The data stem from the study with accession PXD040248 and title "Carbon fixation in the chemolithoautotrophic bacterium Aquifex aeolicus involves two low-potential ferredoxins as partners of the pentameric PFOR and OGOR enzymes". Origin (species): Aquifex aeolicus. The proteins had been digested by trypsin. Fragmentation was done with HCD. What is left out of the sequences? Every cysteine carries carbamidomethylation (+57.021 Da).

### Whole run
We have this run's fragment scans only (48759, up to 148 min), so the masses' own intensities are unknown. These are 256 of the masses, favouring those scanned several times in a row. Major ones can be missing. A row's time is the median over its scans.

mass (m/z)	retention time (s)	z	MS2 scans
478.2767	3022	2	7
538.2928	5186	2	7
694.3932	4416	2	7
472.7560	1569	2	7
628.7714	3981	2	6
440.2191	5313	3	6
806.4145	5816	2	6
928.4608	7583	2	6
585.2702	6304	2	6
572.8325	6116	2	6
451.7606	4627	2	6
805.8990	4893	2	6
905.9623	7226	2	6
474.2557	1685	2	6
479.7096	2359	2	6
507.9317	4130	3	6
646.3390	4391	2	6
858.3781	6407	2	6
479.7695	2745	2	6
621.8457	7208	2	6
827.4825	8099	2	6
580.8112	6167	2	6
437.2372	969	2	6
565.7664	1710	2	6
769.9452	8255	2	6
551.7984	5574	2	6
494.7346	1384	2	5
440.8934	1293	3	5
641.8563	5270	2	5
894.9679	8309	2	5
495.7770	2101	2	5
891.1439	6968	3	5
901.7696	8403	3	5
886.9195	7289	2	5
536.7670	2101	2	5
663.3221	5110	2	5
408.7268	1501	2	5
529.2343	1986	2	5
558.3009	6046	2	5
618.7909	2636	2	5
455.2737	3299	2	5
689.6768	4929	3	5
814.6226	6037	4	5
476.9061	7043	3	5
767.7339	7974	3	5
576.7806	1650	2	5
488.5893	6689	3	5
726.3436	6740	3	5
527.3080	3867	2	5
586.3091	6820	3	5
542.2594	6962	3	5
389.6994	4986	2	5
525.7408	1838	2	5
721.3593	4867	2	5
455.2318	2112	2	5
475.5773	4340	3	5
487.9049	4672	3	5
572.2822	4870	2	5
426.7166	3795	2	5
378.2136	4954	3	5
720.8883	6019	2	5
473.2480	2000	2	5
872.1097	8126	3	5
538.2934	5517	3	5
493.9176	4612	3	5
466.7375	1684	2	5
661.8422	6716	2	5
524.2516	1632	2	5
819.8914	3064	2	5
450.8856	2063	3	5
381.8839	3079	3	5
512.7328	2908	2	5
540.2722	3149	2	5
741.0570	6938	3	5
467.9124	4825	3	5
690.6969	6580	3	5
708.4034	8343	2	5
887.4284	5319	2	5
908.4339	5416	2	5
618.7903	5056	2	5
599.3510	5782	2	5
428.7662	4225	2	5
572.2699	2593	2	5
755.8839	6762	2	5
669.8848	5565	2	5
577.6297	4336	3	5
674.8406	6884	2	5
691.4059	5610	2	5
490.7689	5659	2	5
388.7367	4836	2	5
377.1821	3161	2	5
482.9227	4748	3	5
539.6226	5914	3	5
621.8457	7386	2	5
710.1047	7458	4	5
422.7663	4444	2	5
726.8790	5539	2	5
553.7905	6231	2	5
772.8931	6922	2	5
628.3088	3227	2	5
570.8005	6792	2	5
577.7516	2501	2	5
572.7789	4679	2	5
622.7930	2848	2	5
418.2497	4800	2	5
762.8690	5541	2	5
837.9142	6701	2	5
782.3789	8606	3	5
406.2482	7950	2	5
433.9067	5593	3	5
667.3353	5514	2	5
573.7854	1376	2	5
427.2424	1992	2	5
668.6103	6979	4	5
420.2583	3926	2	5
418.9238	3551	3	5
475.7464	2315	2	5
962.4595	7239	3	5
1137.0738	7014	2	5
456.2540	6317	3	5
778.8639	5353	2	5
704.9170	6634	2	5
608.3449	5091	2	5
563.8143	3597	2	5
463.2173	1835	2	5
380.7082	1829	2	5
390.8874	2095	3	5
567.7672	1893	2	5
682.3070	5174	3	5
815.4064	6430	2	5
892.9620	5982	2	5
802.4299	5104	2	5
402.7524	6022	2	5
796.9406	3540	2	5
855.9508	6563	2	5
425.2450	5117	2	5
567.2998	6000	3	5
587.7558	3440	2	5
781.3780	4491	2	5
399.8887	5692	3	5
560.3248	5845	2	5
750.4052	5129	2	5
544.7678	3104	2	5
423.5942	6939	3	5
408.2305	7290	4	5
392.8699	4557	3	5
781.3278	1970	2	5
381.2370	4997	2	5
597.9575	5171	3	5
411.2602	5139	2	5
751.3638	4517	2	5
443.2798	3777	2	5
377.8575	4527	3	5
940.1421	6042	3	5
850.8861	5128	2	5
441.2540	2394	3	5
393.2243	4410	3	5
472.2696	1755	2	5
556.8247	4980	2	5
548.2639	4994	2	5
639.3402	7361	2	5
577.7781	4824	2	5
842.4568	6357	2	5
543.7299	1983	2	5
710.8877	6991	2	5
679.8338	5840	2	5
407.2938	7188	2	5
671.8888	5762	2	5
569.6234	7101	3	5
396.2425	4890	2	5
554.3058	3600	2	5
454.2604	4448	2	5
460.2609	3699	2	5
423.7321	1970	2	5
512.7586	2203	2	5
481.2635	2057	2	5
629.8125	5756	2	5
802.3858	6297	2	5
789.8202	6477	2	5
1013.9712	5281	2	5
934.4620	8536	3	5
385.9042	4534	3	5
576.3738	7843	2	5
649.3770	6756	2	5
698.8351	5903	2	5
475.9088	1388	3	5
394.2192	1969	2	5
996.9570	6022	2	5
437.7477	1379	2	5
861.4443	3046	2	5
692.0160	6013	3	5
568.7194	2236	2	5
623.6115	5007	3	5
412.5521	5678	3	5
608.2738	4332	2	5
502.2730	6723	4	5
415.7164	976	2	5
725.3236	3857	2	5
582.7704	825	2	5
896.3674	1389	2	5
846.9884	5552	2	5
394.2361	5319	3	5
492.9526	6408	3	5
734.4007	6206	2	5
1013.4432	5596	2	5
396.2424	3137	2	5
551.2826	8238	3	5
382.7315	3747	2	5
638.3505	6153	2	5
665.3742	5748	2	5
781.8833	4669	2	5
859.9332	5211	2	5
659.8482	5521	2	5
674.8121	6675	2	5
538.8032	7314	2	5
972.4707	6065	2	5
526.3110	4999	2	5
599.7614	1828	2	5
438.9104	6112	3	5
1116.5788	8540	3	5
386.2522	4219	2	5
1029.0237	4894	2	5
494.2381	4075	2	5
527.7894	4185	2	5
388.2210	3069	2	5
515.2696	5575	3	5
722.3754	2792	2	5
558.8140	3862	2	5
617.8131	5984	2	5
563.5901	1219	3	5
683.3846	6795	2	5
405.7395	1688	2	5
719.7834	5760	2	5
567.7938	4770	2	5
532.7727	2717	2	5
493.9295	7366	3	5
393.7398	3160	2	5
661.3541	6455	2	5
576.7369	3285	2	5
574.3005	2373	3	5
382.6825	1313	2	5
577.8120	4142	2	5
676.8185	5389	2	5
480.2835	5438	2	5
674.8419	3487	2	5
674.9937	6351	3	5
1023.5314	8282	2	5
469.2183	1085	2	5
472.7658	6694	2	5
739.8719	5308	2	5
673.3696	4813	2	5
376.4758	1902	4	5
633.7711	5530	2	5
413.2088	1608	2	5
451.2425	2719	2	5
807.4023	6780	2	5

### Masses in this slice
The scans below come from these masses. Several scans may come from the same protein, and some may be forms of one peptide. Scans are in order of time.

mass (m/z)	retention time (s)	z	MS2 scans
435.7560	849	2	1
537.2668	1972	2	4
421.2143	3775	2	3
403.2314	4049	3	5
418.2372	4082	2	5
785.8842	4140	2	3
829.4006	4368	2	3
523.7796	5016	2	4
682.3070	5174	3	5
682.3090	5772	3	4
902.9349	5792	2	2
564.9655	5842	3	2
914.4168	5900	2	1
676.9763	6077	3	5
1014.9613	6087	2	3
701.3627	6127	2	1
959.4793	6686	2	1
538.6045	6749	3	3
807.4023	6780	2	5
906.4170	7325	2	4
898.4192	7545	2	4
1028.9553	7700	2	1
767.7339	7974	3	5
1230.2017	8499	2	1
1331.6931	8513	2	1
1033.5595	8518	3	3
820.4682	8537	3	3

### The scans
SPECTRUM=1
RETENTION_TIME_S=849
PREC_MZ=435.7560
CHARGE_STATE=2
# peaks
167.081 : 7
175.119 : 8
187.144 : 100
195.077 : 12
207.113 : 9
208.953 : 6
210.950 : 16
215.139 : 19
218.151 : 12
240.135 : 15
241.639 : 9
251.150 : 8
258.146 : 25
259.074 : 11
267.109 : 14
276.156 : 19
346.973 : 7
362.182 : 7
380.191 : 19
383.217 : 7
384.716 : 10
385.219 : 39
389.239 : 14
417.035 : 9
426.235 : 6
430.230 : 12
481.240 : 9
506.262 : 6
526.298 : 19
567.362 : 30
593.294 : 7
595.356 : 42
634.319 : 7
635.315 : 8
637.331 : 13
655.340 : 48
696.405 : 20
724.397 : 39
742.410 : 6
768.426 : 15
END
Suggested sequence: REVPIEK
Confidence: 0.85
Source protein: Elongation factor G (fusA, O66428)
Marked peaks:
* 241.639 = b4^2
* 258.146 = y2-18
* 276.156 = y2
* 385.219 = b3
* 389.239 = y3
* 567.362 = a5
* 595.356 = b5
* 696.405 = a6
* 724.397 = b6

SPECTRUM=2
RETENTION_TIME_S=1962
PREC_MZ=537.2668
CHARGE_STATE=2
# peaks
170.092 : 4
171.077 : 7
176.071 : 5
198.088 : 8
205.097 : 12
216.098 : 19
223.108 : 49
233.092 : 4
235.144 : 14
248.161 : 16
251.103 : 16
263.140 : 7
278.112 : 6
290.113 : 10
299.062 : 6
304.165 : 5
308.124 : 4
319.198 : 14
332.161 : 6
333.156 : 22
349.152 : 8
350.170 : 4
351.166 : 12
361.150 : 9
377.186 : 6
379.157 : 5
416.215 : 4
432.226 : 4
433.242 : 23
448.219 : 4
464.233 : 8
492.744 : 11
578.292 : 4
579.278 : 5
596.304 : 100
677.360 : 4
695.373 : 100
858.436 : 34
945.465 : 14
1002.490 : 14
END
Suggested sequence: AGSYVYNATK
Confidence: 0.99
Source protein: Elongation factor G (fusA, O66428)
Marked peaks:
* 198.088 = b3-18
* 216.098 = b3
* 223.108 = SY-28 internal
* 233.092 = SY-18 internal
* 235.144 = YV-28 internal
* 248.161 = y2
* 251.103 = SY internal
* 263.140 = YV internal
* 278.112 = YN internal
* 290.113 = GSY-18 internal
* 308.124 = GSY internal
* 319.198 = y3
* 332.161 = SYV-18 internal
* 349.152 = YNA internal
* 350.170 = SYV internal
* 361.150 = b4-18
* 416.215 = y4-17
* 433.242 = y4
* 448.219 = VYNA internal
* 464.233 = y8-18^2
* 492.744 = y9-18^2
* 578.292 = y5-18
* 579.278 = y5-17
* 596.304 = y5
* 677.360 = y6-18
* 695.373 = y6
* 858.436 = y7
* 945.465 = y8
* 1002.490 = y9

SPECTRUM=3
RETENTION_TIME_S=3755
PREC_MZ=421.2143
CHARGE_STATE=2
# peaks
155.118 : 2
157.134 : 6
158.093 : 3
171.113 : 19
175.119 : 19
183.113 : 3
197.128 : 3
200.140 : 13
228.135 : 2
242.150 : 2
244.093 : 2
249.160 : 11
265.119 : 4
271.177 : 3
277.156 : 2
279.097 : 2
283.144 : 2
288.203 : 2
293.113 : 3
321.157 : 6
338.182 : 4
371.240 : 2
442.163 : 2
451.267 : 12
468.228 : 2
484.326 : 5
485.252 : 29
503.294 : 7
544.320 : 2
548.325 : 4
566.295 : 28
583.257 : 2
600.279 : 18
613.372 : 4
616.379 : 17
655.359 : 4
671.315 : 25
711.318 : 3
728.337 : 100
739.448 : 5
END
Suggested sequence: LGADFYR
Confidence: 0.99
Source protein: Elongation factor G (fusA, O66428)
Marked peaks:
* 158.093 = y1-17
* 171.113 = b2
* 175.119 = y1
* 242.150 = b3
* 244.093 = GAD internal
* 321.157 = y2-17
* 338.182 = y2
* 468.228 = y3-17
* 485.252 = y3
* 583.257 = y4-17
* 600.279 = y4
* 671.315 = y5
* 711.318 = y6-17
* 728.337 = y6

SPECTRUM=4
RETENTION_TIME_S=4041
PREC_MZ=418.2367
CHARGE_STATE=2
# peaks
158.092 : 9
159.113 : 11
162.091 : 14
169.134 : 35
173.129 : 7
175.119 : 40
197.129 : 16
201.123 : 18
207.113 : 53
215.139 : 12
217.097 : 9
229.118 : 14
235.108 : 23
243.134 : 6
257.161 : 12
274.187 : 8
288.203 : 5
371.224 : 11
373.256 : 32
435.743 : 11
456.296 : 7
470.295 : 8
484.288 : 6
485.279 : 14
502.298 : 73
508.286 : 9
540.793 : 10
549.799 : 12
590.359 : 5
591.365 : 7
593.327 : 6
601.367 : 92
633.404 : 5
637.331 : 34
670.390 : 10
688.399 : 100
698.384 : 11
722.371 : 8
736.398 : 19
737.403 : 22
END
Suggested sequence: FSVEVVR
Confidence: 0.99
Source protein: Elongation factor G (fusA, O66428) (or a close relative)
Marked peaks:
* 158.092 = y1-17
* 175.119 = y1
* 201.123 = VE-28 internal
* 207.113 = a2
* 217.097 = b2-18
* 229.118 = VE internal
* 235.108 = b2
* 257.161 = y2-17
* 274.187 = y2
* 373.256 = y3
* 484.288 = y4-18
* 502.298 = y4
* 601.367 = y5
* 670.390 = y6-18
* 688.399 = y6

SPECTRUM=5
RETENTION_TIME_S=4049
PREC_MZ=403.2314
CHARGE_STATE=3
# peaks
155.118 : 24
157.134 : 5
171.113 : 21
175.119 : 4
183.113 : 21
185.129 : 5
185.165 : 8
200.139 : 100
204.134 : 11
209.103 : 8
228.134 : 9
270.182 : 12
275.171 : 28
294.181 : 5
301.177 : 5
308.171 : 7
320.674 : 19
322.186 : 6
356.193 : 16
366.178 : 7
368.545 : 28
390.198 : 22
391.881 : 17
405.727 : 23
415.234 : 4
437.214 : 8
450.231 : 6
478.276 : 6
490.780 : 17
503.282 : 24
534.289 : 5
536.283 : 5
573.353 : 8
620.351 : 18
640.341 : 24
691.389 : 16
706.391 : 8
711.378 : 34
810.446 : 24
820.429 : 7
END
Suggested sequence: NIGIVAHIDAGK
Confidence: 0.99
Source protein: Elongation factor G (fusA, O66428)
Marked peaks:
* 171.113 = IG internal
* 200.139 = a2
* 204.134 = y2
* 209.103 = AH internal
* 228.134 = b2
* 270.182 = GIV internal
* 275.171 = y3
* 308.171 = VAH internal
* 320.674 = y6^2
* 322.186 = AHI internal
* 356.193 = y7^2
* 366.178 = HID internal
* 390.198 = y4
* 405.727 = y8^2
* 437.214 = AHID internal
* 490.780 = y10^2
* 503.282 = y5
* 640.341 = y6
* 711.378 = y7
* 810.446 = y8

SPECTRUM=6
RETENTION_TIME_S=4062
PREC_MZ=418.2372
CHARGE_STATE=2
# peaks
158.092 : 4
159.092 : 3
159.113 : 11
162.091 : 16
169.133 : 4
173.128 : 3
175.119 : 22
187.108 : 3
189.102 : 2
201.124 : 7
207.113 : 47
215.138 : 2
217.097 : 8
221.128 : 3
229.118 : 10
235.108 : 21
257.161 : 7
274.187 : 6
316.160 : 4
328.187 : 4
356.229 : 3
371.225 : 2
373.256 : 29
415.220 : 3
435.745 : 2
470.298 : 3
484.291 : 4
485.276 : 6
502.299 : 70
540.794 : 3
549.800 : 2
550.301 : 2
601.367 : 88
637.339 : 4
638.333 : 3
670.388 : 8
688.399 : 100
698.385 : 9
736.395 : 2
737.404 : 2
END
Same precursor as scan 4 and at about the same time. Shared peaks include that scan's b2, y1, y2, y3, y4, y5 and y6.
Suggested sequence: FSVEVVR
Confidence: 0.99
Source protein: Elongation factor G (fusA, O66428) (or a close relative)
Marked peaks:
* 158.092 = y1-17
* 159.113 = SV-28 internal
* 175.119 = y1
* 187.108 = SV internal
* 201.124 = VE-28 internal
* 207.113 = a2
* 217.097 = b2-18
* 229.118 = VE internal
* 235.108 = b2
* 257.161 = y2-17
* 274.187 = y2
* 328.187 = VEV internal
* 356.229 = y3-17
* 373.256 = y3
* 415.220 = SVEV internal
* 484.291 = y4-18
* 485.276 = y4-17
* 502.299 = y4
* 601.367 = y5
* 670.388 = y6-18
* 688.399 = y6

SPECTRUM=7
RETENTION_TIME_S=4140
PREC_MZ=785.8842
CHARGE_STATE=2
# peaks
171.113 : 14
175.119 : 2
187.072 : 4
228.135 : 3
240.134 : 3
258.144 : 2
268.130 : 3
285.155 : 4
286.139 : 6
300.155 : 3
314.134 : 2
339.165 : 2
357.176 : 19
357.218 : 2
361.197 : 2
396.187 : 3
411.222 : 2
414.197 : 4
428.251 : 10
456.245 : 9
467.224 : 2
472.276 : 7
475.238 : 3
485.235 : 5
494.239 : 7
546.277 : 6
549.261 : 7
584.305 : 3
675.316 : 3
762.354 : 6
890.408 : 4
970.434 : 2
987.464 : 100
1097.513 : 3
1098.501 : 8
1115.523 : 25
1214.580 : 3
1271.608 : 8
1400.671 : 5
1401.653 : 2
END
Suggested sequence: AVEGVQPQSEANWR
Confidence: 0.99
Source protein: Elongation factor G (fusA, O66428)
Marked peaks:
* 171.113 = b2
* 175.119 = y1
* 187.072 = EG internal
* 228.135 = VQ internal
* 268.130 = VEG-18 internal
* 285.155 = GVQ internal
* 286.139 = VEG internal
* 300.155 = b3
* 339.165 = b4-18
* 357.176 = b4
* 361.197 = y2
* 414.197 = EGVQ internal
* 428.251 = a5
* 456.245 = b5
* 475.238 = y3
* 485.235 = y8-18^2
* 494.239 = y8^2
* 546.277 = y4
* 549.261 = y9-18^2
* 584.305 = b6
* 675.316 = y5
* 762.354 = y6
* 890.408 = y7
* 970.434 = y8-17
* 987.464 = y8
* 1097.513 = y9-18
* 1098.501 = y9-17
* 1115.523 = y9
* 1214.580 = y10
* 1271.608 = y11
* 1400.671 = y12

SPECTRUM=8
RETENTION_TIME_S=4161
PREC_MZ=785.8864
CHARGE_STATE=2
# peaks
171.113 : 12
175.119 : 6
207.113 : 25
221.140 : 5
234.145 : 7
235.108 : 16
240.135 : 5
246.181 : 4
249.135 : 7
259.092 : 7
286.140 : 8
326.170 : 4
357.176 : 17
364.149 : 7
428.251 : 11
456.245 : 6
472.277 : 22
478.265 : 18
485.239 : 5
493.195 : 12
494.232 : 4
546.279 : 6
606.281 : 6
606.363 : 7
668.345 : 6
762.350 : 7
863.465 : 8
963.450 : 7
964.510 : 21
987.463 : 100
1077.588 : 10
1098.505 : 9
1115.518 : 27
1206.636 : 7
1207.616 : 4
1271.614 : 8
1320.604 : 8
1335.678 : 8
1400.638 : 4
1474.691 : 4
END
The same precursor as scan 7 and at about the same time. Recurring here: scan 7's b5, y1, y4, y6, y8, y8^2, y9 and y11.
Suggested sequence: AVEGVQPQSEANWR
Confidence: 0.99
Source protein: Elongation factor G (fusA, O66428)
Marked peaks:
* 171.113 = b2
* 175.119 = y1
* 286.140 = VEG internal
* 357.176 = b4
* 428.251 = a5
* 456.245 = b5
* 494.232 = y8^2
* 546.279 = y4
* 762.350 = y6
* 987.463 = y8
* 1098.505 = y9-17
* 1115.518 = y9
* 1271.614 = y11
* 1400.638 = y12

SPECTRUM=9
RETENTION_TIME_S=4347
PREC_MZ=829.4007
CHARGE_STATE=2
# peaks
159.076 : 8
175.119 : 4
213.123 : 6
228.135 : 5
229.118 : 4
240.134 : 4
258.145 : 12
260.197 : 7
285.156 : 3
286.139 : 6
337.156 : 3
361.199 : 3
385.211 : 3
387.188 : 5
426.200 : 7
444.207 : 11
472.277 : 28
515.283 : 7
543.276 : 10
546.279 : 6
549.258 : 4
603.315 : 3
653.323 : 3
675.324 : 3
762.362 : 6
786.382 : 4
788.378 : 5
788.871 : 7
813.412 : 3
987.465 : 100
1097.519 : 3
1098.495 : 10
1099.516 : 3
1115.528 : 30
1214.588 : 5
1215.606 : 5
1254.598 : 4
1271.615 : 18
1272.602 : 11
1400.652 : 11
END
Relative to scan 8, the neutral mass is about 87.03 Da heavier. Recurring here: that scan's y1, y4, y8, y9, y11 and y12. Moved by the same mass: scan 8's b2 to 258.145 (b3 here), b4 to 444.207 (b5 here), b5 to 543.276 (b6 here).
Suggested sequence: SAVEGVQPQSEANWR
Confidence: 0.99
Source protein: Elongation factor G (fusA, O66428)
Marked peaks:
* 159.076 = b2
* 175.119 = y1
* 228.135 = VQ internal
* 229.118 = VE internal
* 240.134 = b3-18
* 258.145 = b3
* 285.156 = GVQ internal
* 286.139 = VEG internal
* 361.199 = y2
* 385.211 = VEGV internal
* 387.188 = b4
* 426.200 = b5-18
* 444.207 = b5
* 515.283 = a6
* 543.276 = b6
* 546.279 = y4
* 549.258 = y9-18^2
* 653.323 = b7-18
* 675.324 = y5
* 987.465 = y8
* 1097.519 = y9-18
* 1098.495 = y9-17
* 1115.528 = y9
* 1214.588 = y10
* 1254.598 = y11-17
* 1271.615 = y11
* 1400.652 = y12

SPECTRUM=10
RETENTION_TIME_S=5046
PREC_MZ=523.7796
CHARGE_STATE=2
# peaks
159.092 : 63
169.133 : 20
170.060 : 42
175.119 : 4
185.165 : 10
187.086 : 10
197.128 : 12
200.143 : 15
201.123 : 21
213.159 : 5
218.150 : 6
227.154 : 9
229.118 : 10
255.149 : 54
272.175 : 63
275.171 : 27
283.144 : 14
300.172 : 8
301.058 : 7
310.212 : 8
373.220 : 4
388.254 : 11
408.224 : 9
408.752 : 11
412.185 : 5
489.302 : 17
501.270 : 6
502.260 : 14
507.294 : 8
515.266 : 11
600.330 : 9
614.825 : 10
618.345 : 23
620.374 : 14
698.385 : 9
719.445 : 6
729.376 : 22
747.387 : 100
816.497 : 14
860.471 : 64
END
Suggested sequence: WLEETLGAK
Confidence: 0.99
Source protein: Elongation factor G (fusA, O66428)
Marked peaks:
* 159.092 = imm W
* 201.123 = y2-17
* 218.150 = y2
* 272.175 = a2
* 275.171 = y3
* 300.172 = b2
* 388.254 = y4
* 489.302 = y5
* 515.266 = precursor-17^2
* 600.330 = y6-18
* 618.345 = y6
* 729.376 = y7-18
* 747.387 = y7
* 860.471 = y8
Further peaks fit a co-eluting peptide: VEPVIVFNK (2+, m/z 522.81): b2 229.118, y3 408.224, y4 507.294, y5 620.374, y6 719.445, y7 816.497

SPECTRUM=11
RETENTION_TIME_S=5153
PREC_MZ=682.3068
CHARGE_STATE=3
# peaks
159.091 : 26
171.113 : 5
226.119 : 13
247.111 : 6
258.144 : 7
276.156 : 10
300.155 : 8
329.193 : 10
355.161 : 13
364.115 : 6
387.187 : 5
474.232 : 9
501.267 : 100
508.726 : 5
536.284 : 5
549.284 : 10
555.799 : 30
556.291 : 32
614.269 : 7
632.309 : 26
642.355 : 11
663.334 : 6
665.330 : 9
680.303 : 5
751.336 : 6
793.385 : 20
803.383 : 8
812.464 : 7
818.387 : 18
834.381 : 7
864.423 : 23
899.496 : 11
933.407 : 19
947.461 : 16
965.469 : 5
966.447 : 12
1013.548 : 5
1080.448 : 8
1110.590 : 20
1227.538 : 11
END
Suggested sequence: IGEVHEGAATM(+15.99)DWMPQEK
Confidence: 0.99
Source protein: Elongation factor G (fusA, O66428)
Marked peaks:
* 159.091 = imm W
* 171.113 = b2
* 226.119 = PQ internal
* 258.144 = y2-18
* 276.156 = y2
* 300.155 = b3
* 355.161 = PQE internal
* 364.115 = TM(+15.99)D internal
* 387.187 = y3-17
* 474.232 = b10-18^2
* 501.267 = y4
* 536.284 = b5
* 614.269 = b12^2
* 632.309 = y5
* 665.330 = b6
* 793.385 = b8
* 818.387 = y6
* 864.423 = b9
* 933.407 = y7
* 947.461 = b10-18
* 965.469 = b10
* 1080.448 = y8
* 1227.538 = b12

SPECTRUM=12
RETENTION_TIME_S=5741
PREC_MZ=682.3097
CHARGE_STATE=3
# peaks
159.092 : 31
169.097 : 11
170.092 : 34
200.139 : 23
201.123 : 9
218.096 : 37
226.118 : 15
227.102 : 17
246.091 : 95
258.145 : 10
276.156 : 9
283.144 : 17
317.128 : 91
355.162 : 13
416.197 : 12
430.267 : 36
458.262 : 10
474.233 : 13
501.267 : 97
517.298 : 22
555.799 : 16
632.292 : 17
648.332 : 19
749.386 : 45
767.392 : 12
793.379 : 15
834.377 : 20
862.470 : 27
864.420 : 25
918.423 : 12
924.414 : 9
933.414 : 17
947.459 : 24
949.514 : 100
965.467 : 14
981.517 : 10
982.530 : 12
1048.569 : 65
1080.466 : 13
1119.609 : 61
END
Suggested sequence: IGEVHEGAATM(+15.99)DWMPQEK
Confidence: 0.45
Competing matches: IGEVHEGAATMDWM(+15.99)PQEK (0.45)
Source protein: Elongation factor G (fusA, O66428)
Marked peaks for the first candidate:
* 159.092 = imm W
* 258.145 = y2-18
* 276.156 = y2
* 355.162 = PQE internal
* 474.233 = b10-18^2
* 501.267 = y4
* 793.379 = b8
* 864.420 = b9
* 933.414 = y7
* 947.459 = b10-18
* 965.467 = b10
Further peaks fit a co-eluting peptide: NMAVSLTMSPSVK (2+, m/z 682.85): b2 246.091, b3 317.128, b4 416.197, y4 430.267, y5 517.298, y7 749.386, y8 862.470, y10 1048.569, y11 1119.609

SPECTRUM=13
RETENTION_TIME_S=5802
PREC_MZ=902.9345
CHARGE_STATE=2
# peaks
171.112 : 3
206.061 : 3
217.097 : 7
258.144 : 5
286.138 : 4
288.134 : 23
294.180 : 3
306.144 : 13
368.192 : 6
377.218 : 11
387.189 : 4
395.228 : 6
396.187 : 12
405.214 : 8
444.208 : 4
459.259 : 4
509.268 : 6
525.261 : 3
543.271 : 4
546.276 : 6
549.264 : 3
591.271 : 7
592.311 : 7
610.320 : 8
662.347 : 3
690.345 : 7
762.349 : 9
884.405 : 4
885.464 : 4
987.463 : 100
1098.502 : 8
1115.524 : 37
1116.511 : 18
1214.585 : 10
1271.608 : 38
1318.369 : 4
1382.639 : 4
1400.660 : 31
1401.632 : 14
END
Compared with scan 9, this peptide measures about 147.07 Da heavier. Recurring here: that scan's y4, y8, y9, y10, y11 and y12. Moved by the same mass: that scan's b2 to 306.144 (b3 here), b3 to 405.214 (b4 here), b5 to 591.271 (b6 here), b6 to 690.345 (b7 here).
Suggested sequence: FSAVEGVQPQSEANWR
Confidence: 0.99
Source protein: Elongation factor G (fusA, O66428)
Marked peaks:
* 171.112 = AV internal
* 217.097 = b2-18
* 258.144 = SAV internal
* 286.138 = VEG internal
* 288.134 = b3-18
* 306.144 = b3
* 377.218 = a4
* 387.189 = SAVE internal
* 405.214 = b4
* 546.276 = y4
* 549.264 = y9-18^2
* 591.271 = b6
* 662.347 = a7
* 690.345 = b7
* 762.349 = y6
* 987.463 = y8
* 1098.502 = y9-17
* 1115.524 = y9
* 1214.585 = y10
* 1271.608 = y11
* 1382.639 = y12-18
* 1400.660 = y12

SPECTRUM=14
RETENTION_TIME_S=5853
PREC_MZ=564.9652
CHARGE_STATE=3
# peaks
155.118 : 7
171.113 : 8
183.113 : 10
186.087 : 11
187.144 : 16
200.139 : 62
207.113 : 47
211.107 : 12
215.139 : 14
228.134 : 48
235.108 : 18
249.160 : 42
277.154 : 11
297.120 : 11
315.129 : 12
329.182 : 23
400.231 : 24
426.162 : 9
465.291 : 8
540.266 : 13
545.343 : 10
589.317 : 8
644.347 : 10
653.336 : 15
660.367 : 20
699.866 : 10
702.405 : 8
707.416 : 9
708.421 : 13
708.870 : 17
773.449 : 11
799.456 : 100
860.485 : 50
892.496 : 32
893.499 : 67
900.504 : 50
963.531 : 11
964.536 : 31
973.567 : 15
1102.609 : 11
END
Suggested sequence: YLEGQEISIDELRK
Confidence: 0.99
Source protein: Elongation factor G (fusA, O66428)
Marked peaks:
* 200.139 = y3-17^2
* 249.160 = a2
* 277.154 = b2
* 297.120 = EGQ-18 internal
* 315.129 = EGQ internal
* 545.343 = y4
* 644.347 = y11^2
* 660.367 = y5
* 699.866 = y12-18^2
* 708.870 = y12^2
* 773.449 = y6
* 860.485 = y7
* 973.567 = y8
* 1102.609 = y9

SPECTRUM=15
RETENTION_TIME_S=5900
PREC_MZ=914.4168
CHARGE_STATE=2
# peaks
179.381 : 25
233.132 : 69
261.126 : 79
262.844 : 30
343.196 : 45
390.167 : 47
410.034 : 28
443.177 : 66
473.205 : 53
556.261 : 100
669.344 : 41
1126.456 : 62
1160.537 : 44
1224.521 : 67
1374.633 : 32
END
Suggested sequence: M(+15.99)IETIVETDDELM(+15.99)EK
Confidence: 0.60
Source protein: Elongation factor G (fusA, O66428), if the peptide is right
Marked peaks:
* 233.132 = a2
* 261.126 = b2
* 390.167 = b3
* 473.205 = b4-18
* 1160.537 = y10-64
* 1224.521 = y10

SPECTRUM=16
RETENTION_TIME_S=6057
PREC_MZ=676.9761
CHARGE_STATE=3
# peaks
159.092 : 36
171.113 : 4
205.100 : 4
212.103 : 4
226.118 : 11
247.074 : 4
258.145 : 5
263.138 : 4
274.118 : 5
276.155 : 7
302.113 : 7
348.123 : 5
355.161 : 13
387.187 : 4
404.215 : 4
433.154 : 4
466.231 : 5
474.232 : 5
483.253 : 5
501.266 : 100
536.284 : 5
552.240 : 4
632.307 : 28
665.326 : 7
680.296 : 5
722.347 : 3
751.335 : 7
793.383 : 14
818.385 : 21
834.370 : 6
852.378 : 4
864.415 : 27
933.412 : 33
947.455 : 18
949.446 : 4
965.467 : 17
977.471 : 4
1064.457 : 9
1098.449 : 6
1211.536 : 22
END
Relative to scan 11, the neutral mass is about 15.99 Da lighter. Shared peaks include scan 11's b8, b9, b10, y2, y4, y5, y6 and y7. Shifted by that mass: scan 11's b12 to 1211.536, y8 to 1064.457.
Suggested sequence: IGEVHEGAATMDWMPQEK
Confidence: 0.99
Source protein: Elongation factor G (fusA, O66428)
Marked peaks:
* 159.092 = imm W
* 171.113 = b2
* 226.118 = PQ internal
* 247.074 = MD internal
* 258.145 = y2-18
* 274.118 = DW-28 internal
* 276.155 = y2
* 302.113 = DW internal
* 348.123 = TMD internal
* 355.161 = PQE internal
* 387.187 = y3-17
* 404.215 = y3
* 433.154 = MDW internal
* 474.232 = b10-18^2
* 483.253 = y4-18
* 501.266 = y4
* 536.284 = b5
* 632.307 = y5
* 665.326 = b6
* 722.347 = b7
* 793.383 = b8
* 818.385 = y6
* 864.415 = b9
* 933.412 = y7
* 947.455 = b10-18
* 965.467 = b10
* 1064.457 = y8
* 1211.536 = b12

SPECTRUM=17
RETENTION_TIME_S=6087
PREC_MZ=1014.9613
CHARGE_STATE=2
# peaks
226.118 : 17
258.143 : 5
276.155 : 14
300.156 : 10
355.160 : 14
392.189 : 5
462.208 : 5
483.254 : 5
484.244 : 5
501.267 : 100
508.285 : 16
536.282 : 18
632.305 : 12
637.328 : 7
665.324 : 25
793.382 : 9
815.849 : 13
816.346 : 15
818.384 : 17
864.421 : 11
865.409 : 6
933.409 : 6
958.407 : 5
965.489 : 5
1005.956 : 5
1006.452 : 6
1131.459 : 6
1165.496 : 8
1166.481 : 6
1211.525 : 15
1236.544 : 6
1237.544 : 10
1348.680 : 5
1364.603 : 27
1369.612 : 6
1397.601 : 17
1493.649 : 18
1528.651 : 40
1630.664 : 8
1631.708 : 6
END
The same neutral mass as scan 16, in a different charge state. The peaks in common include that scan's b8, b9, b12, y2, y4, y5, y6 and y7.
Suggested sequence: IGEVHEGAATMDWMPQEK
Confidence: 0.99
Source protein: Elongation factor G (fusA, O66428)
Marked peaks:
* 226.118 = PQ internal
* 258.143 = y2-18
* 276.155 = y2
* 300.156 = b3
* 355.160 = PQE internal
* 483.254 = y4-18
* 484.244 = y4-17
* 501.267 = y4
* 508.285 = a5
* 536.282 = b5
* 632.305 = y5
* 637.328 = a6
* 665.324 = b6
* 793.382 = b8
* 815.849 = y14^2
* 816.346 = y14^2 iso1
* 818.384 = y6
* 864.421 = b9
* 933.409 = y7
* 958.407 = y17^2
* 1005.956 = precursor-18^2
* 1006.452 = precursor-17^2
* 1165.496 = y9
* 1211.525 = b12
* 1236.544 = y10
* 1364.603 = y12
* 1369.612 = a13
* 1397.601 = b13
* 1493.649 = y13
* 1528.651 = b14

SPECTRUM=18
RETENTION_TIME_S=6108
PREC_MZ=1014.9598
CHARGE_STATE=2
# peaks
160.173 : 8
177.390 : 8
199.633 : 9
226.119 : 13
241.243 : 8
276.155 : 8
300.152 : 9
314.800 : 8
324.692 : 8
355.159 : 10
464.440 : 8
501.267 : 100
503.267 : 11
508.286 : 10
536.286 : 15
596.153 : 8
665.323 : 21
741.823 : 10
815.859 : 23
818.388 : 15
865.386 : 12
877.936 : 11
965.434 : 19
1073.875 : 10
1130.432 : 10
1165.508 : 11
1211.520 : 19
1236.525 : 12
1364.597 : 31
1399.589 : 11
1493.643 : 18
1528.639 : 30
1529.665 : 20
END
Same neutral mass as scan 16, at another charge. Recurring here: that scan's b5, b6, b12, y2, y4 and y6.
Suggested sequence: IGEVHEGAATMDWMPQEK
Confidence: 0.99
Source protein: Elongation factor G (fusA, O66428)
Marked peaks:
* 226.119 = PQ internal
* 276.155 = y2
* 300.152 = b3
* 355.159 = PQE internal
* 501.267 = y4
* 508.286 = a5
* 536.286 = b5
* 665.323 = b6
* 815.859 = y14^2
* 818.388 = y6
* 865.386 = y15^2
* 1165.508 = y9
* 1211.520 = b12
* 1236.525 = y10
* 1364.597 = y12
* 1493.643 = y13
* 1528.639 = b14

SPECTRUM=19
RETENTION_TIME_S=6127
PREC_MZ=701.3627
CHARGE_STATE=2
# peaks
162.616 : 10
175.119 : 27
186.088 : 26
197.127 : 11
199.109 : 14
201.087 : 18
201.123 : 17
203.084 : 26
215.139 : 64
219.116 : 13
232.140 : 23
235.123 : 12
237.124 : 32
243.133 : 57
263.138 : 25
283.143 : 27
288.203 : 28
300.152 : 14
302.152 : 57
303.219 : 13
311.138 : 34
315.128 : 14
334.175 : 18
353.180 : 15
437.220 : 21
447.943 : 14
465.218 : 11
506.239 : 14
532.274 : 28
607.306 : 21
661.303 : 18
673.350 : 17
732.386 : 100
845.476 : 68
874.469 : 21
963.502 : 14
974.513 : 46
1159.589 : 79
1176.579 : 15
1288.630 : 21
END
Suggested sequence: LEGQEISIDELR
Confidence: 0.99
Source protein: Elongation factor G (fusA, O66428)
Marked peaks:
* 175.119 = y1
* 186.088 = GQ internal
* 201.123 = IS internal
* 215.139 = a2
* 243.133 = b2
* 288.203 = y2
* 300.152 = b3
* 315.128 = EGQ internal
* 532.274 = y4
* 732.386 = y6
* 845.476 = y7
* 974.513 = y8
* 1159.589 = y10
* 1288.630 = y11

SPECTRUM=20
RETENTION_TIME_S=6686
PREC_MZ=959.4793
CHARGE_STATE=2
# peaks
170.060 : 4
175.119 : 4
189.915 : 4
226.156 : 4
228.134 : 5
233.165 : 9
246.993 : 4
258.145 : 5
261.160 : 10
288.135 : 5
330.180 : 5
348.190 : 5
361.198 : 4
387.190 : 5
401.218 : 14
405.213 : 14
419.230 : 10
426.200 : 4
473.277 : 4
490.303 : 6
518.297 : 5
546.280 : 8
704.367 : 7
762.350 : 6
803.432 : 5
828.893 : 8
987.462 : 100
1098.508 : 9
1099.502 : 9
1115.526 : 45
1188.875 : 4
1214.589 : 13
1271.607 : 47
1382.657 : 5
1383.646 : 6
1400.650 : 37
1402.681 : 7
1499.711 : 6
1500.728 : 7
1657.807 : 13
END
Compared with scan 13, the neutral mass is about 113.09 Da heavier. The peaks in common include that scan's y4, y6, y8, y9, y10, y11 and y12. Shifted by that mass: scan 13's b3 to 419.230 (b4 here), b4 to 518.297 (b5 here), b6 to 704.367 (b7 here), b7 to 803.432 (b8 here).
Suggested sequence: IFSAVEGVQPQSEANWR
Confidence: 0.99
Source protein: Elongation factor G (fusA, O66428)
Marked peaks:
* 175.119 = y1
* 228.134 = VQ internal
* 233.165 = a2
* 258.145 = SAV internal
* 261.160 = b2
* 330.180 = b3-18
* 348.190 = b3
* 361.198 = y2
* 387.190 = SAVE internal
* 401.218 = b4-18
* 405.213 = FSAV internal
* 419.230 = b4
* 490.303 = a5
* 518.297 = b5
* 546.280 = y4
* 704.367 = b7
* 762.350 = y6
* 803.432 = b8
* 987.462 = y8
* 1098.508 = y9-17
* 1099.502 = y9-17 iso1
* 1115.526 = y9
* 1214.589 = y10
* 1271.607 = y11
* 1382.657 = y12-18
* 1383.646 = y12-17
* 1400.650 = y12
* 1499.711 = y13
* 1657.807 = y15

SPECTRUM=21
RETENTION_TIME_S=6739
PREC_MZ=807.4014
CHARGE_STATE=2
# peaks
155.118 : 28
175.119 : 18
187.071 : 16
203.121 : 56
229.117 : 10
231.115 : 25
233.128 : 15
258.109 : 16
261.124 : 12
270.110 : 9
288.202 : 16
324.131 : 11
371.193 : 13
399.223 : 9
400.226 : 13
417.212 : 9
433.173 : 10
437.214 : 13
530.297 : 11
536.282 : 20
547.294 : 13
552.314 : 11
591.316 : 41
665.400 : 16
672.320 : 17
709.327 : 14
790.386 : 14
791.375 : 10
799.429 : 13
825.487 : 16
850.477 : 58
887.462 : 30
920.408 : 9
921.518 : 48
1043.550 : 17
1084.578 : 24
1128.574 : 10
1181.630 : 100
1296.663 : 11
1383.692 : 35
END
Suggested sequence: VMSDPYAGQLTYIR
Confidence: 0.99
Source protein: Elongation factor G (fusA, O66428)
Marked peaks:
* 175.119 = y1
* 203.121 = a2
* 231.115 = b2
* 233.128 = PY-28 internal
* 261.124 = PY internal
* 288.202 = y2
* 433.173 = b4
* 552.314 = y4
* 591.316 = y10^2
* 665.400 = y5
* 850.477 = y7
* 921.518 = y8
* 1084.578 = y9
* 1181.630 = y10
* 1296.663 = y11
* 1383.692 = y12

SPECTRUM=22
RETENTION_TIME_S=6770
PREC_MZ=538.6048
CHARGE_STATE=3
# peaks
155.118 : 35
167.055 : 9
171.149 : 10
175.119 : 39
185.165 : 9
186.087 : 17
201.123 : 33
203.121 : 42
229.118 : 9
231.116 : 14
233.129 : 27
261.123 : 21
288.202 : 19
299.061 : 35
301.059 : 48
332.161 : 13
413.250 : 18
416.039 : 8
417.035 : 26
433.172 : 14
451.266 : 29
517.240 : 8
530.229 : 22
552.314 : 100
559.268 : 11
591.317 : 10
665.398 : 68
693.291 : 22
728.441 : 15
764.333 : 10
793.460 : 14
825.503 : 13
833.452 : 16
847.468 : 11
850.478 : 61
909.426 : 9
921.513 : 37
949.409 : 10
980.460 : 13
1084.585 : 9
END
Same neutral mass as scan 21, at another charge. Shared peaks include that scan's y1, y2, y4, y5, y7, y8, y9 and y10^2.
Suggested sequence: VMSDPYAGQLTYIR
Confidence: 0.99
Source protein: Elongation factor G (fusA, O66428)
Marked peaks:
* 175.119 = y1
* 186.087 = GQ internal
* 203.121 = a2
* 231.116 = b2
* 233.129 = PY-28 internal
* 261.123 = PY internal
* 288.202 = y2
* 332.161 = PYA internal
* 433.172 = b4
* 451.266 = y3
* 517.240 = PYAGQ internal
* 530.229 = b5
* 552.314 = y4
* 591.317 = y10^2
* 665.398 = y5
* 693.291 = b6
* 764.333 = b7
* 793.460 = y6
* 833.452 = y7-17
* 850.478 = y7
* 921.513 = y8
* 949.409 = b9
* 1084.585 = y9

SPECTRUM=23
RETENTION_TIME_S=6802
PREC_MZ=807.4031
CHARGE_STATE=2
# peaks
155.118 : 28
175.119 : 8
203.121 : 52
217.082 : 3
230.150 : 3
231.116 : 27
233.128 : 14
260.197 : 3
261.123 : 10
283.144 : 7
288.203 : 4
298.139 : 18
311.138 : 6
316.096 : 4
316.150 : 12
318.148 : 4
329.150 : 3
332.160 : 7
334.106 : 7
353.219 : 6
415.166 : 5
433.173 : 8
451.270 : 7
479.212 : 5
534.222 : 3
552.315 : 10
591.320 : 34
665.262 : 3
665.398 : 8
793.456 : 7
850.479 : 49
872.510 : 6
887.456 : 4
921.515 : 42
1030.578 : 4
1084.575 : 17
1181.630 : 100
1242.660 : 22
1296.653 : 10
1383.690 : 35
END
Same neutral mass as scan 22, at another charge. Shared peaks include that scan's y3, y4, y5, y6, y7, y8, y9 and y10^2.
Suggested sequence: VMSDPYAGQLTYIR
Confidence: 0.99
Source protein: Elongation factor G (fusA, O66428)
Marked peaks:
* 175.119 = y1
* 203.121 = a2
* 231.116 = b2
* 233.128 = PY-28 internal
* 261.123 = PY internal
* 288.203 = y2
* 316.096 = MSD-18 internal
* 318.148 = b3
* 332.160 = PYA internal
* 334.106 = MSD internal
* 415.166 = b4-18
* 433.173 = b4
* 451.270 = y3
* 552.315 = y4
* 591.320 = y10^2
* 665.398 = y5
* 793.456 = y6
* 850.479 = y7
* 921.515 = y8
* 1084.575 = y9
* 1181.630 = y10
* 1296.653 = y11
* 1383.690 = y12

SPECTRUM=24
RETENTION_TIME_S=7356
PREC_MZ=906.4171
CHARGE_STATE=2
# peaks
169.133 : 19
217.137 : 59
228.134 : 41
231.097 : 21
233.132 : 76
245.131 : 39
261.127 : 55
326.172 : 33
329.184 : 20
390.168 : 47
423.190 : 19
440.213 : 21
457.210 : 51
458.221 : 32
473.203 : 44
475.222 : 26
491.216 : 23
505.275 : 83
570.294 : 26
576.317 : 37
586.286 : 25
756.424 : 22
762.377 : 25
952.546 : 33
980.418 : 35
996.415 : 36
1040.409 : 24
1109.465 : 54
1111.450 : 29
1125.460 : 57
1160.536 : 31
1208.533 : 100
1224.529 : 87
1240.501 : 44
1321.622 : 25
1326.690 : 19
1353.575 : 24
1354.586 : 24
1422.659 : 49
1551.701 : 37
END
Suggested sequence: M(+15.99)IETIVETDDELMEK
Confidence: 0.90
Source protein: Elongation factor G (fusA, O66428)
Marked peaks:
* 233.132 = a2
* 261.127 = b2
* 326.172 = b3-64
* 390.168 = b3
* 473.203 = b4-18
* 491.216 = b4
* 586.286 = b5-18
* 980.418 = y8
* 1109.465 = y9
* 1208.533 = y10
* 1321.622 = y11
* 1422.659 = y12
* 1551.701 = y13

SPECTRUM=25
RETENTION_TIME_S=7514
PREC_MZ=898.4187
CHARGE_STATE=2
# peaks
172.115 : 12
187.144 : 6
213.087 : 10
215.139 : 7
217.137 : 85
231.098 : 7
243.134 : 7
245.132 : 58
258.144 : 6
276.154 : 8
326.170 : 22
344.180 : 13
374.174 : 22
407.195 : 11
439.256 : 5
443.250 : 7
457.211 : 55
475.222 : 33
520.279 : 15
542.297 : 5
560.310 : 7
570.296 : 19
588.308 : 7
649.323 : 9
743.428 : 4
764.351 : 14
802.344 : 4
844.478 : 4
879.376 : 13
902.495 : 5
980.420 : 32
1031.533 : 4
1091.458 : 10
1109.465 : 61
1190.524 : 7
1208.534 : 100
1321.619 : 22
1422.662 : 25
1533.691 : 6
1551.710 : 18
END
Relative to scan 24, this peptide measures about 16.00 Da lighter. The peaks in common include that scan's y8, y9, y10, y11, y12 and y13. Shifted by that mass: scan 24's b2 to 245.132, b3 to 374.174, b4 to 475.222.
Suggested sequence: MIETIVETDDELMEK
Confidence: 0.99
Source protein: Elongation factor G (fusA, O66428)
Marked peaks:
* 187.144 = TI-28 internal
* 213.087 = ET-18 internal
* 215.139 = TI internal
* 217.137 = a2
* 231.098 = ET internal
* 243.134 = IE internal
* 245.132 = b2
* 258.144 = y2-18
* 276.154 = y2
* 326.170 = IET-18 internal
* 344.180 = IET internal
* 374.174 = b3
* 407.195 = y3
* 443.250 = ETIV internal
* 457.211 = b4-18
* 475.222 = b4
* 520.279 = y4
* 560.310 = a5
* 570.296 = b5-18
* 588.308 = b5
* 649.323 = y5
* 764.351 = y6
* 879.376 = y7
* 980.420 = y8
* 1091.458 = y9-18
* 1109.465 = y9
* 1190.524 = y10-18
* 1208.534 = y10
* 1321.619 = y11
* 1422.662 = y12
* 1533.691 = y13-18
* 1551.710 = y13

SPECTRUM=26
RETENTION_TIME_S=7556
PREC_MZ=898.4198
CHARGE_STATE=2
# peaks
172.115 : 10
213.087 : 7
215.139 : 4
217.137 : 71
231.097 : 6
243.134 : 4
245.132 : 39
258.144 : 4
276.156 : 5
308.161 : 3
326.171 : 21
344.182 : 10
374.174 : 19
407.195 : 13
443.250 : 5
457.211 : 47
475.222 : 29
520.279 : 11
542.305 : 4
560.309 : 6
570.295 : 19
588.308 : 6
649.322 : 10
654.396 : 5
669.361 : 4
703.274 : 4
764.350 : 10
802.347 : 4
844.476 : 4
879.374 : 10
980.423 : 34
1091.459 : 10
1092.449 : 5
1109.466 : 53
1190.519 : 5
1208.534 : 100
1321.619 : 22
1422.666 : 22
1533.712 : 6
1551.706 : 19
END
The same precursor as scan 25. Shared peaks include scan 25's y6, y7, y8, y9, y10, y11, y12 and y13.
Suggested sequence: MIETIVETDDELMEK
Confidence: 0.99
Source protein: Elongation factor G (fusA, O66428)
Marked peaks:
* 213.087 = ET-18 internal
* 215.139 = TI internal
* 217.137 = a2
* 231.097 = ET internal
* 243.134 = IE internal
* 245.132 = b2
* 258.144 = y2-18
* 276.156 = y2
* 326.171 = IET-18 internal
* 344.182 = IET internal
* 374.174 = b3
* 407.195 = y3
* 443.250 = ETIV internal
* 457.211 = b4-18
* 475.222 = b4
* 520.279 = y4
* 560.309 = a5
* 570.295 = b5-18
* 588.308 = b5
* 649.322 = y5
* 669.361 = b6-18
* 764.350 = y6
* 879.374 = y7
* 980.423 = y8
* 1091.459 = y9-18
* 1092.449 = y9-17
* 1109.466 = y9
* 1190.519 = y10-18
* 1208.534 = y10
* 1321.619 = y11
* 1422.666 = y12
* 1551.706 = y13

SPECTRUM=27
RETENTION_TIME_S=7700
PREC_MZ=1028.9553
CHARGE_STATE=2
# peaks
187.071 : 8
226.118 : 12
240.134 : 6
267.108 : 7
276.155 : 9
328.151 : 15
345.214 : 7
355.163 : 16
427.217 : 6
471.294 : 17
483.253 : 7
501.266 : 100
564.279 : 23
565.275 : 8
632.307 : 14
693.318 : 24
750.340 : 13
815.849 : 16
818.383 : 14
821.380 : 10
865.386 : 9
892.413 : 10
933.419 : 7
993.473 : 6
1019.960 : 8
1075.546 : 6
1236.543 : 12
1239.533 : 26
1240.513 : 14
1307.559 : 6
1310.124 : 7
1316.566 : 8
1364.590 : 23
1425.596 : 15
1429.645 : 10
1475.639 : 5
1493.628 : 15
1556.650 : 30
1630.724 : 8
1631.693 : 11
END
Relative to scan 17, this peptide measures about 27.99 Da heavier. Recurring here: scan 17's y4, y5, y6, y7, y10, y12, y13 and y14^2. Shifted by that mass: scan 17's b3 to 328.151, b5 to 564.279, b6 to 693.318, b8 to 821.380, b9 to 892.413.
Suggested sequence: (+27.99)-IGEVHEGAATMDWMPQEK
Confidence: 0.85
Source protein: Elongation factor G (fusA, O66428)
Marked peaks:
* 187.071 = GE internal
* 226.118 = PQ internal
* 267.108 = HE internal
* 276.155 = y2
* 328.151 = b3
* 355.163 = PQE internal
* 427.217 = b4
* 483.253 = y4-18
* 501.266 = y4
* 564.279 = b5
* 632.307 = y5
* 693.318 = b6
* 750.340 = b7
* 815.849 = y14^2
* 818.383 = y6
* 821.380 = b8
* 865.386 = y15^2
* 892.413 = b9
* 933.419 = y7
* 993.473 = b10
* 1019.960 = precursor-18^2
* 1236.543 = y10
* 1239.533 = b12
* 1307.559 = y11
* 1364.590 = y12
* 1425.596 = b13
* 1475.639 = y13-18
* 1493.628 = y13
* 1556.650 = b14
* 1630.724 = y14

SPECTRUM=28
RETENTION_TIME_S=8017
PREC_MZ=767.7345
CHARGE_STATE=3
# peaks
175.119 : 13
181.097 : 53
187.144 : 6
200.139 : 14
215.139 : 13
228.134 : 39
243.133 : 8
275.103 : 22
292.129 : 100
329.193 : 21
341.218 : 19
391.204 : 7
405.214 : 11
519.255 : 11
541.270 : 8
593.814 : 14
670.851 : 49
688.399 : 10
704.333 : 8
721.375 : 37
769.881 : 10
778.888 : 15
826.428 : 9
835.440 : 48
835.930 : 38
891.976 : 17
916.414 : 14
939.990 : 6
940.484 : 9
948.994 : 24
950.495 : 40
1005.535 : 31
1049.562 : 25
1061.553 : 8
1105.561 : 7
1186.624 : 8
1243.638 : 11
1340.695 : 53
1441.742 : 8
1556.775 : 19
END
Suggested sequence: YQINIIDTPGHVDFSVEVVR
Confidence: 0.99
Source protein: Elongation factor G (fusA, O66428)
Marked peaks:
* 175.119 = y1
* 200.139 = IN-28 internal
* 228.134 = IN internal
* 275.103 = b2-17
* 292.129 = b2
* 341.218 = INI internal
* 405.214 = b3
* 519.255 = b4
* 593.814 = y10^2
* 670.851 = y12^2
* 688.399 = y6
* 721.375 = y13^2
* 769.881 = y14-18^2
* 778.888 = y14^2
* 826.428 = y15-18^2
* 891.976 = y16^2
* 939.990 = y17-18^2
* 940.484 = y17-17^2
* 948.994 = y17^2
* 950.495 = y8
* 1005.535 = y18^2
* 1049.562 = y9
* 1186.624 = y10
* 1243.638 = y11
* 1340.695 = y12
* 1441.742 = y13
* 1556.775 = y14

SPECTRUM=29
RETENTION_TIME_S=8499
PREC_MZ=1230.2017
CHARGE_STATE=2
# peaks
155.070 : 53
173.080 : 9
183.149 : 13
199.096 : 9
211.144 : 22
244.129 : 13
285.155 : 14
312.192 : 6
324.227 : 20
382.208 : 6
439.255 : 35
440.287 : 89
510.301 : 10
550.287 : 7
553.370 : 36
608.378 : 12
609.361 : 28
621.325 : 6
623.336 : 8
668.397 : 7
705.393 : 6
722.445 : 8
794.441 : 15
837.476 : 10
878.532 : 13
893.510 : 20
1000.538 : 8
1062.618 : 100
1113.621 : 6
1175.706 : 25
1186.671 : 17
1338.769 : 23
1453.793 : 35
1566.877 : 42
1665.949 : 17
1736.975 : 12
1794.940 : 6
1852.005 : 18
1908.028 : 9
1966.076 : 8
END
Suggested sequence: GVQPLLDAVIDYLPSPIDLPPVK
Confidence: 0.90
Source protein: Elongation factor G (fusA, O66428)
Marked peaks:
* 183.149 = PL-28 internal
* 211.144 = PL internal
* 285.155 = b3
* 324.227 = PLL internal
* 382.208 = b4
* 439.255 = PLLD internal
* 440.287 = y4
* 553.370 = y5
* 608.378 = b6
* 609.361 = PLLDAV internal
* 623.336 = PSPIDL internal
* 668.397 = y6
* 705.393 = b7-18
* 794.441 = b8
* 878.532 = y8
* 893.510 = b9
* 1062.618 = y10
* 1175.706 = y11
* 1338.769 = y12
* 1453.793 = y13
* 1566.877 = y14
* 1665.949 = y15
* 1736.975 = y16
* 1852.005 = y17

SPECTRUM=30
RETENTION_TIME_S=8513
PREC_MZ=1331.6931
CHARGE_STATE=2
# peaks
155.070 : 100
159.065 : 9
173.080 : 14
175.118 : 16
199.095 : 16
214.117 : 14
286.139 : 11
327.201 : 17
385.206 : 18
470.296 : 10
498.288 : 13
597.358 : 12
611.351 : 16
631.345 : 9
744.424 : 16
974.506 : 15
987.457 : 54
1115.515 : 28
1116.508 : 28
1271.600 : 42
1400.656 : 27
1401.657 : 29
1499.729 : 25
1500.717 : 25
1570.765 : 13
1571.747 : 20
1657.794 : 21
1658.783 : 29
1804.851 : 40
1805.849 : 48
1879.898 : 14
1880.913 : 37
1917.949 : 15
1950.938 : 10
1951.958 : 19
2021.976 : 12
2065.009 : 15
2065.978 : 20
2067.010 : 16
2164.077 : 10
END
Suggested sequence: VLDGIVFIFSAVEGVQPQSEANWR as its M+1 isotope
Confidence: 0.99
Source protein: Elongation factor G (fusA, O66428)
Marked peaks:
* 175.118 = y1
* 286.139 = LDG internal
* 385.206 = b4
* 470.296 = a5
* 498.288 = b5
* 597.358 = b6
* 744.424 = b7
* 987.457 = y8
* 1115.515 = y9
* 1271.600 = y11
* 1400.656 = y12
* 1401.657 = y12 iso1
* 1499.729 = y13
* 1570.765 = y14
* 1657.794 = y15
* 1804.851 = y16
* 1805.849 = y16 iso1
* 1917.949 = y17
* 2065.009 = y18
* 2164.077 = y19

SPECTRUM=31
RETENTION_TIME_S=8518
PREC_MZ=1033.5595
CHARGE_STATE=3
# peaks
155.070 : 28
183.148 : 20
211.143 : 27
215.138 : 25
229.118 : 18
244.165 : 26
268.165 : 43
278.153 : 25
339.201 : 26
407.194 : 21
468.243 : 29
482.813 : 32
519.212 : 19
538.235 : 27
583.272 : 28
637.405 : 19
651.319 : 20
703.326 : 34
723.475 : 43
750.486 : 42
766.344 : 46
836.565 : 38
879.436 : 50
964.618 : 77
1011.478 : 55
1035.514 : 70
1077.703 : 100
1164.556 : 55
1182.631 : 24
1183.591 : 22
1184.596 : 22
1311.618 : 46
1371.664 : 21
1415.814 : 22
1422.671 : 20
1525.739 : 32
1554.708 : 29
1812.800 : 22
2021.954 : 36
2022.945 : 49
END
Suggested sequence: LTIKPVAIQIPLGAEDQFEGVIDLMEMK
Confidence: 0.99
Source protein: Elongation factor G (fusA, O66428)
Marked peaks:
* 183.148 = IP-28 internal
* 211.143 = IP internal
* 215.138 = b2
* 229.118 = ID internal
* 268.165 = PVA internal
* 278.153 = y2
* 339.201 = QIP internal
* 407.194 = y3
* 468.243 = PLGAE internal
* 482.813 = b9^2
* 538.235 = y4
* 583.272 = PLGAED internal
* 651.319 = y5
* 723.475 = b7
* 766.344 = y6
* 836.565 = b8
* 879.436 = y7
* 964.618 = b9
* 1011.478 = y18^2
* 1035.514 = y9
* 1077.703 = b10
* 1164.556 = y10
* 1311.618 = y11
* 1422.671 = y12-17
* 1554.708 = y13
* 2021.954 = y18
* 2022.945 = y18 iso1

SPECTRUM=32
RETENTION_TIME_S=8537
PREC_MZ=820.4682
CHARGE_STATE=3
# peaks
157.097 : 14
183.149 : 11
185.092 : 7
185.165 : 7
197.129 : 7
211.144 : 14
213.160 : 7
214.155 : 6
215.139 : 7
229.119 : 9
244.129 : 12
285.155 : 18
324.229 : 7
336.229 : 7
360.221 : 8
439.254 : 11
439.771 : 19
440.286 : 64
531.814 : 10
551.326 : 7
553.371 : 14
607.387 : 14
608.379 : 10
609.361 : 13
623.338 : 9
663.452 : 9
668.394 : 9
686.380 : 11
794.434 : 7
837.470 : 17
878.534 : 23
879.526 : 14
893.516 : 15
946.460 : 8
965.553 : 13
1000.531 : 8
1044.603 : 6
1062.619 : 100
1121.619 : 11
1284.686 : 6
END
The same neutral mass as scan 29, at another charge. Shared peaks include scan 29's b6, b8, b9, y4, y5, y6, y8 and y10.
Suggested sequence: GVQPLLDAVIDYLPSPIDLPPVK
Confidence: 0.99
Source protein: Elongation factor G (fusA, O66428)
Marked peaks:
* 157.097 = b2
* 183.149 = PL-28 internal
* 185.092 = PS internal
* 185.165 = VI-28 internal
* 197.129 = PV internal
* 211.144 = PL internal
* 213.160 = VI internal
* 229.119 = LD internal
* 285.155 = b3
* 324.229 = PLL internal
* 439.254 = PLLD internal
* 439.771 = y8^2
* 440.286 = y4
* 531.814 = y10^2
* 553.371 = y5
* 608.379 = b6
* 609.361 = PLLDAV internal
* 623.338 = PSPIDL internal
* 668.394 = y6
* 794.434 = b8
* 878.534 = y8
* 893.516 = b9
* 1044.603 = y10-18
* 1062.619 = y10
* 1121.619 = b11
* 1284.686 = b12

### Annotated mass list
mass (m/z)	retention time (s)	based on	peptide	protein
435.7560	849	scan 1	REVPIEK	fusA
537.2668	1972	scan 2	AGSYVYNATK	fusA
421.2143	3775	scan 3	LGADFYR	fusA
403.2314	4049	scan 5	NIGIVAHIDAGK	fusA
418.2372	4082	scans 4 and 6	FSVEVVR	fusA (or a close relative)
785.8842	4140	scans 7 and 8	AVEGVQPQSEANWR	fusA
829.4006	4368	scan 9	SAVEGVQPQSEANWR	fusA
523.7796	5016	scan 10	WLEETLGAK	fusA
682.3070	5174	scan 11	IGEVHEGAATM(+15.99)DWMPQEK	fusA
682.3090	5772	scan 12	IGEVHEGAATM(+15.99)DWMPQEK (site uncertain)	fusA
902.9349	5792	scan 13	FSAVEGVQPQSEANWR	fusA
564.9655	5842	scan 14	YLEGQEISIDELRK	fusA
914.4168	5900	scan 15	M(+15.99)IETIVETDDELM(+15.99)EK (uncertain)	fusA, if the peptide is right
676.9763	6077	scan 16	IGEVHEGAATMDWMPQEK	fusA
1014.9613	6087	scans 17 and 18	IGEVHEGAATMDWMPQEK	fusA
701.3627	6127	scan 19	LEGQEISIDELR	fusA
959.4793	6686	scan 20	IFSAVEGVQPQSEANWR	fusA
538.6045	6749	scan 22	VMSDPYAGQLTYIR	fusA
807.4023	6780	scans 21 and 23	VMSDPYAGQLTYIR	fusA
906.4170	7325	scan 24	M(+15.99)IETIVETDDELMEK	fusA
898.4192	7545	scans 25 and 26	MIETIVETDDELMEK	fusA
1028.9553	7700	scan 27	(+27.99)-IGEVHEGAATMDWMPQEK	fusA
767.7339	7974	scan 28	YQINIIDTPGHVDFSVEVVR	fusA
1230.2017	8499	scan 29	GVQPLLDAVIDYLPSPIDLPPVK	fusA
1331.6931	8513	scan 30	VLDGIVFIFSAVEGVQPQSEANWR as its M+1 isotope	fusA
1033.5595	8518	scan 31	LTIKPVAIQIPLGAEDQFEGVIDLMEMK	fusA
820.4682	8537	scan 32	GVQPLLDAVIDYLPSPIDLPPVK	fusA

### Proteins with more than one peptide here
- Scans 1, 2, 3, 4, 5, 6, 7, 8, 9, 10, 11, 12, 13, 14, 16, 17, 18, 19, 20, 21, 22, 23, 24, 25, 26, 27, 28, 29, 30, 31 and 32: 19 peptides of Elongation factor G (fusA, O66428). These scans cover residues 3-9, 12-23, 40-57, 79-98, 102-125, 144-150, 159-186, 190-198, 219-247, 271-293, 320-333 and 341-350 of its 699 residues. 1 of the peptides could also come from a close relative. Scan 15 may belong here too.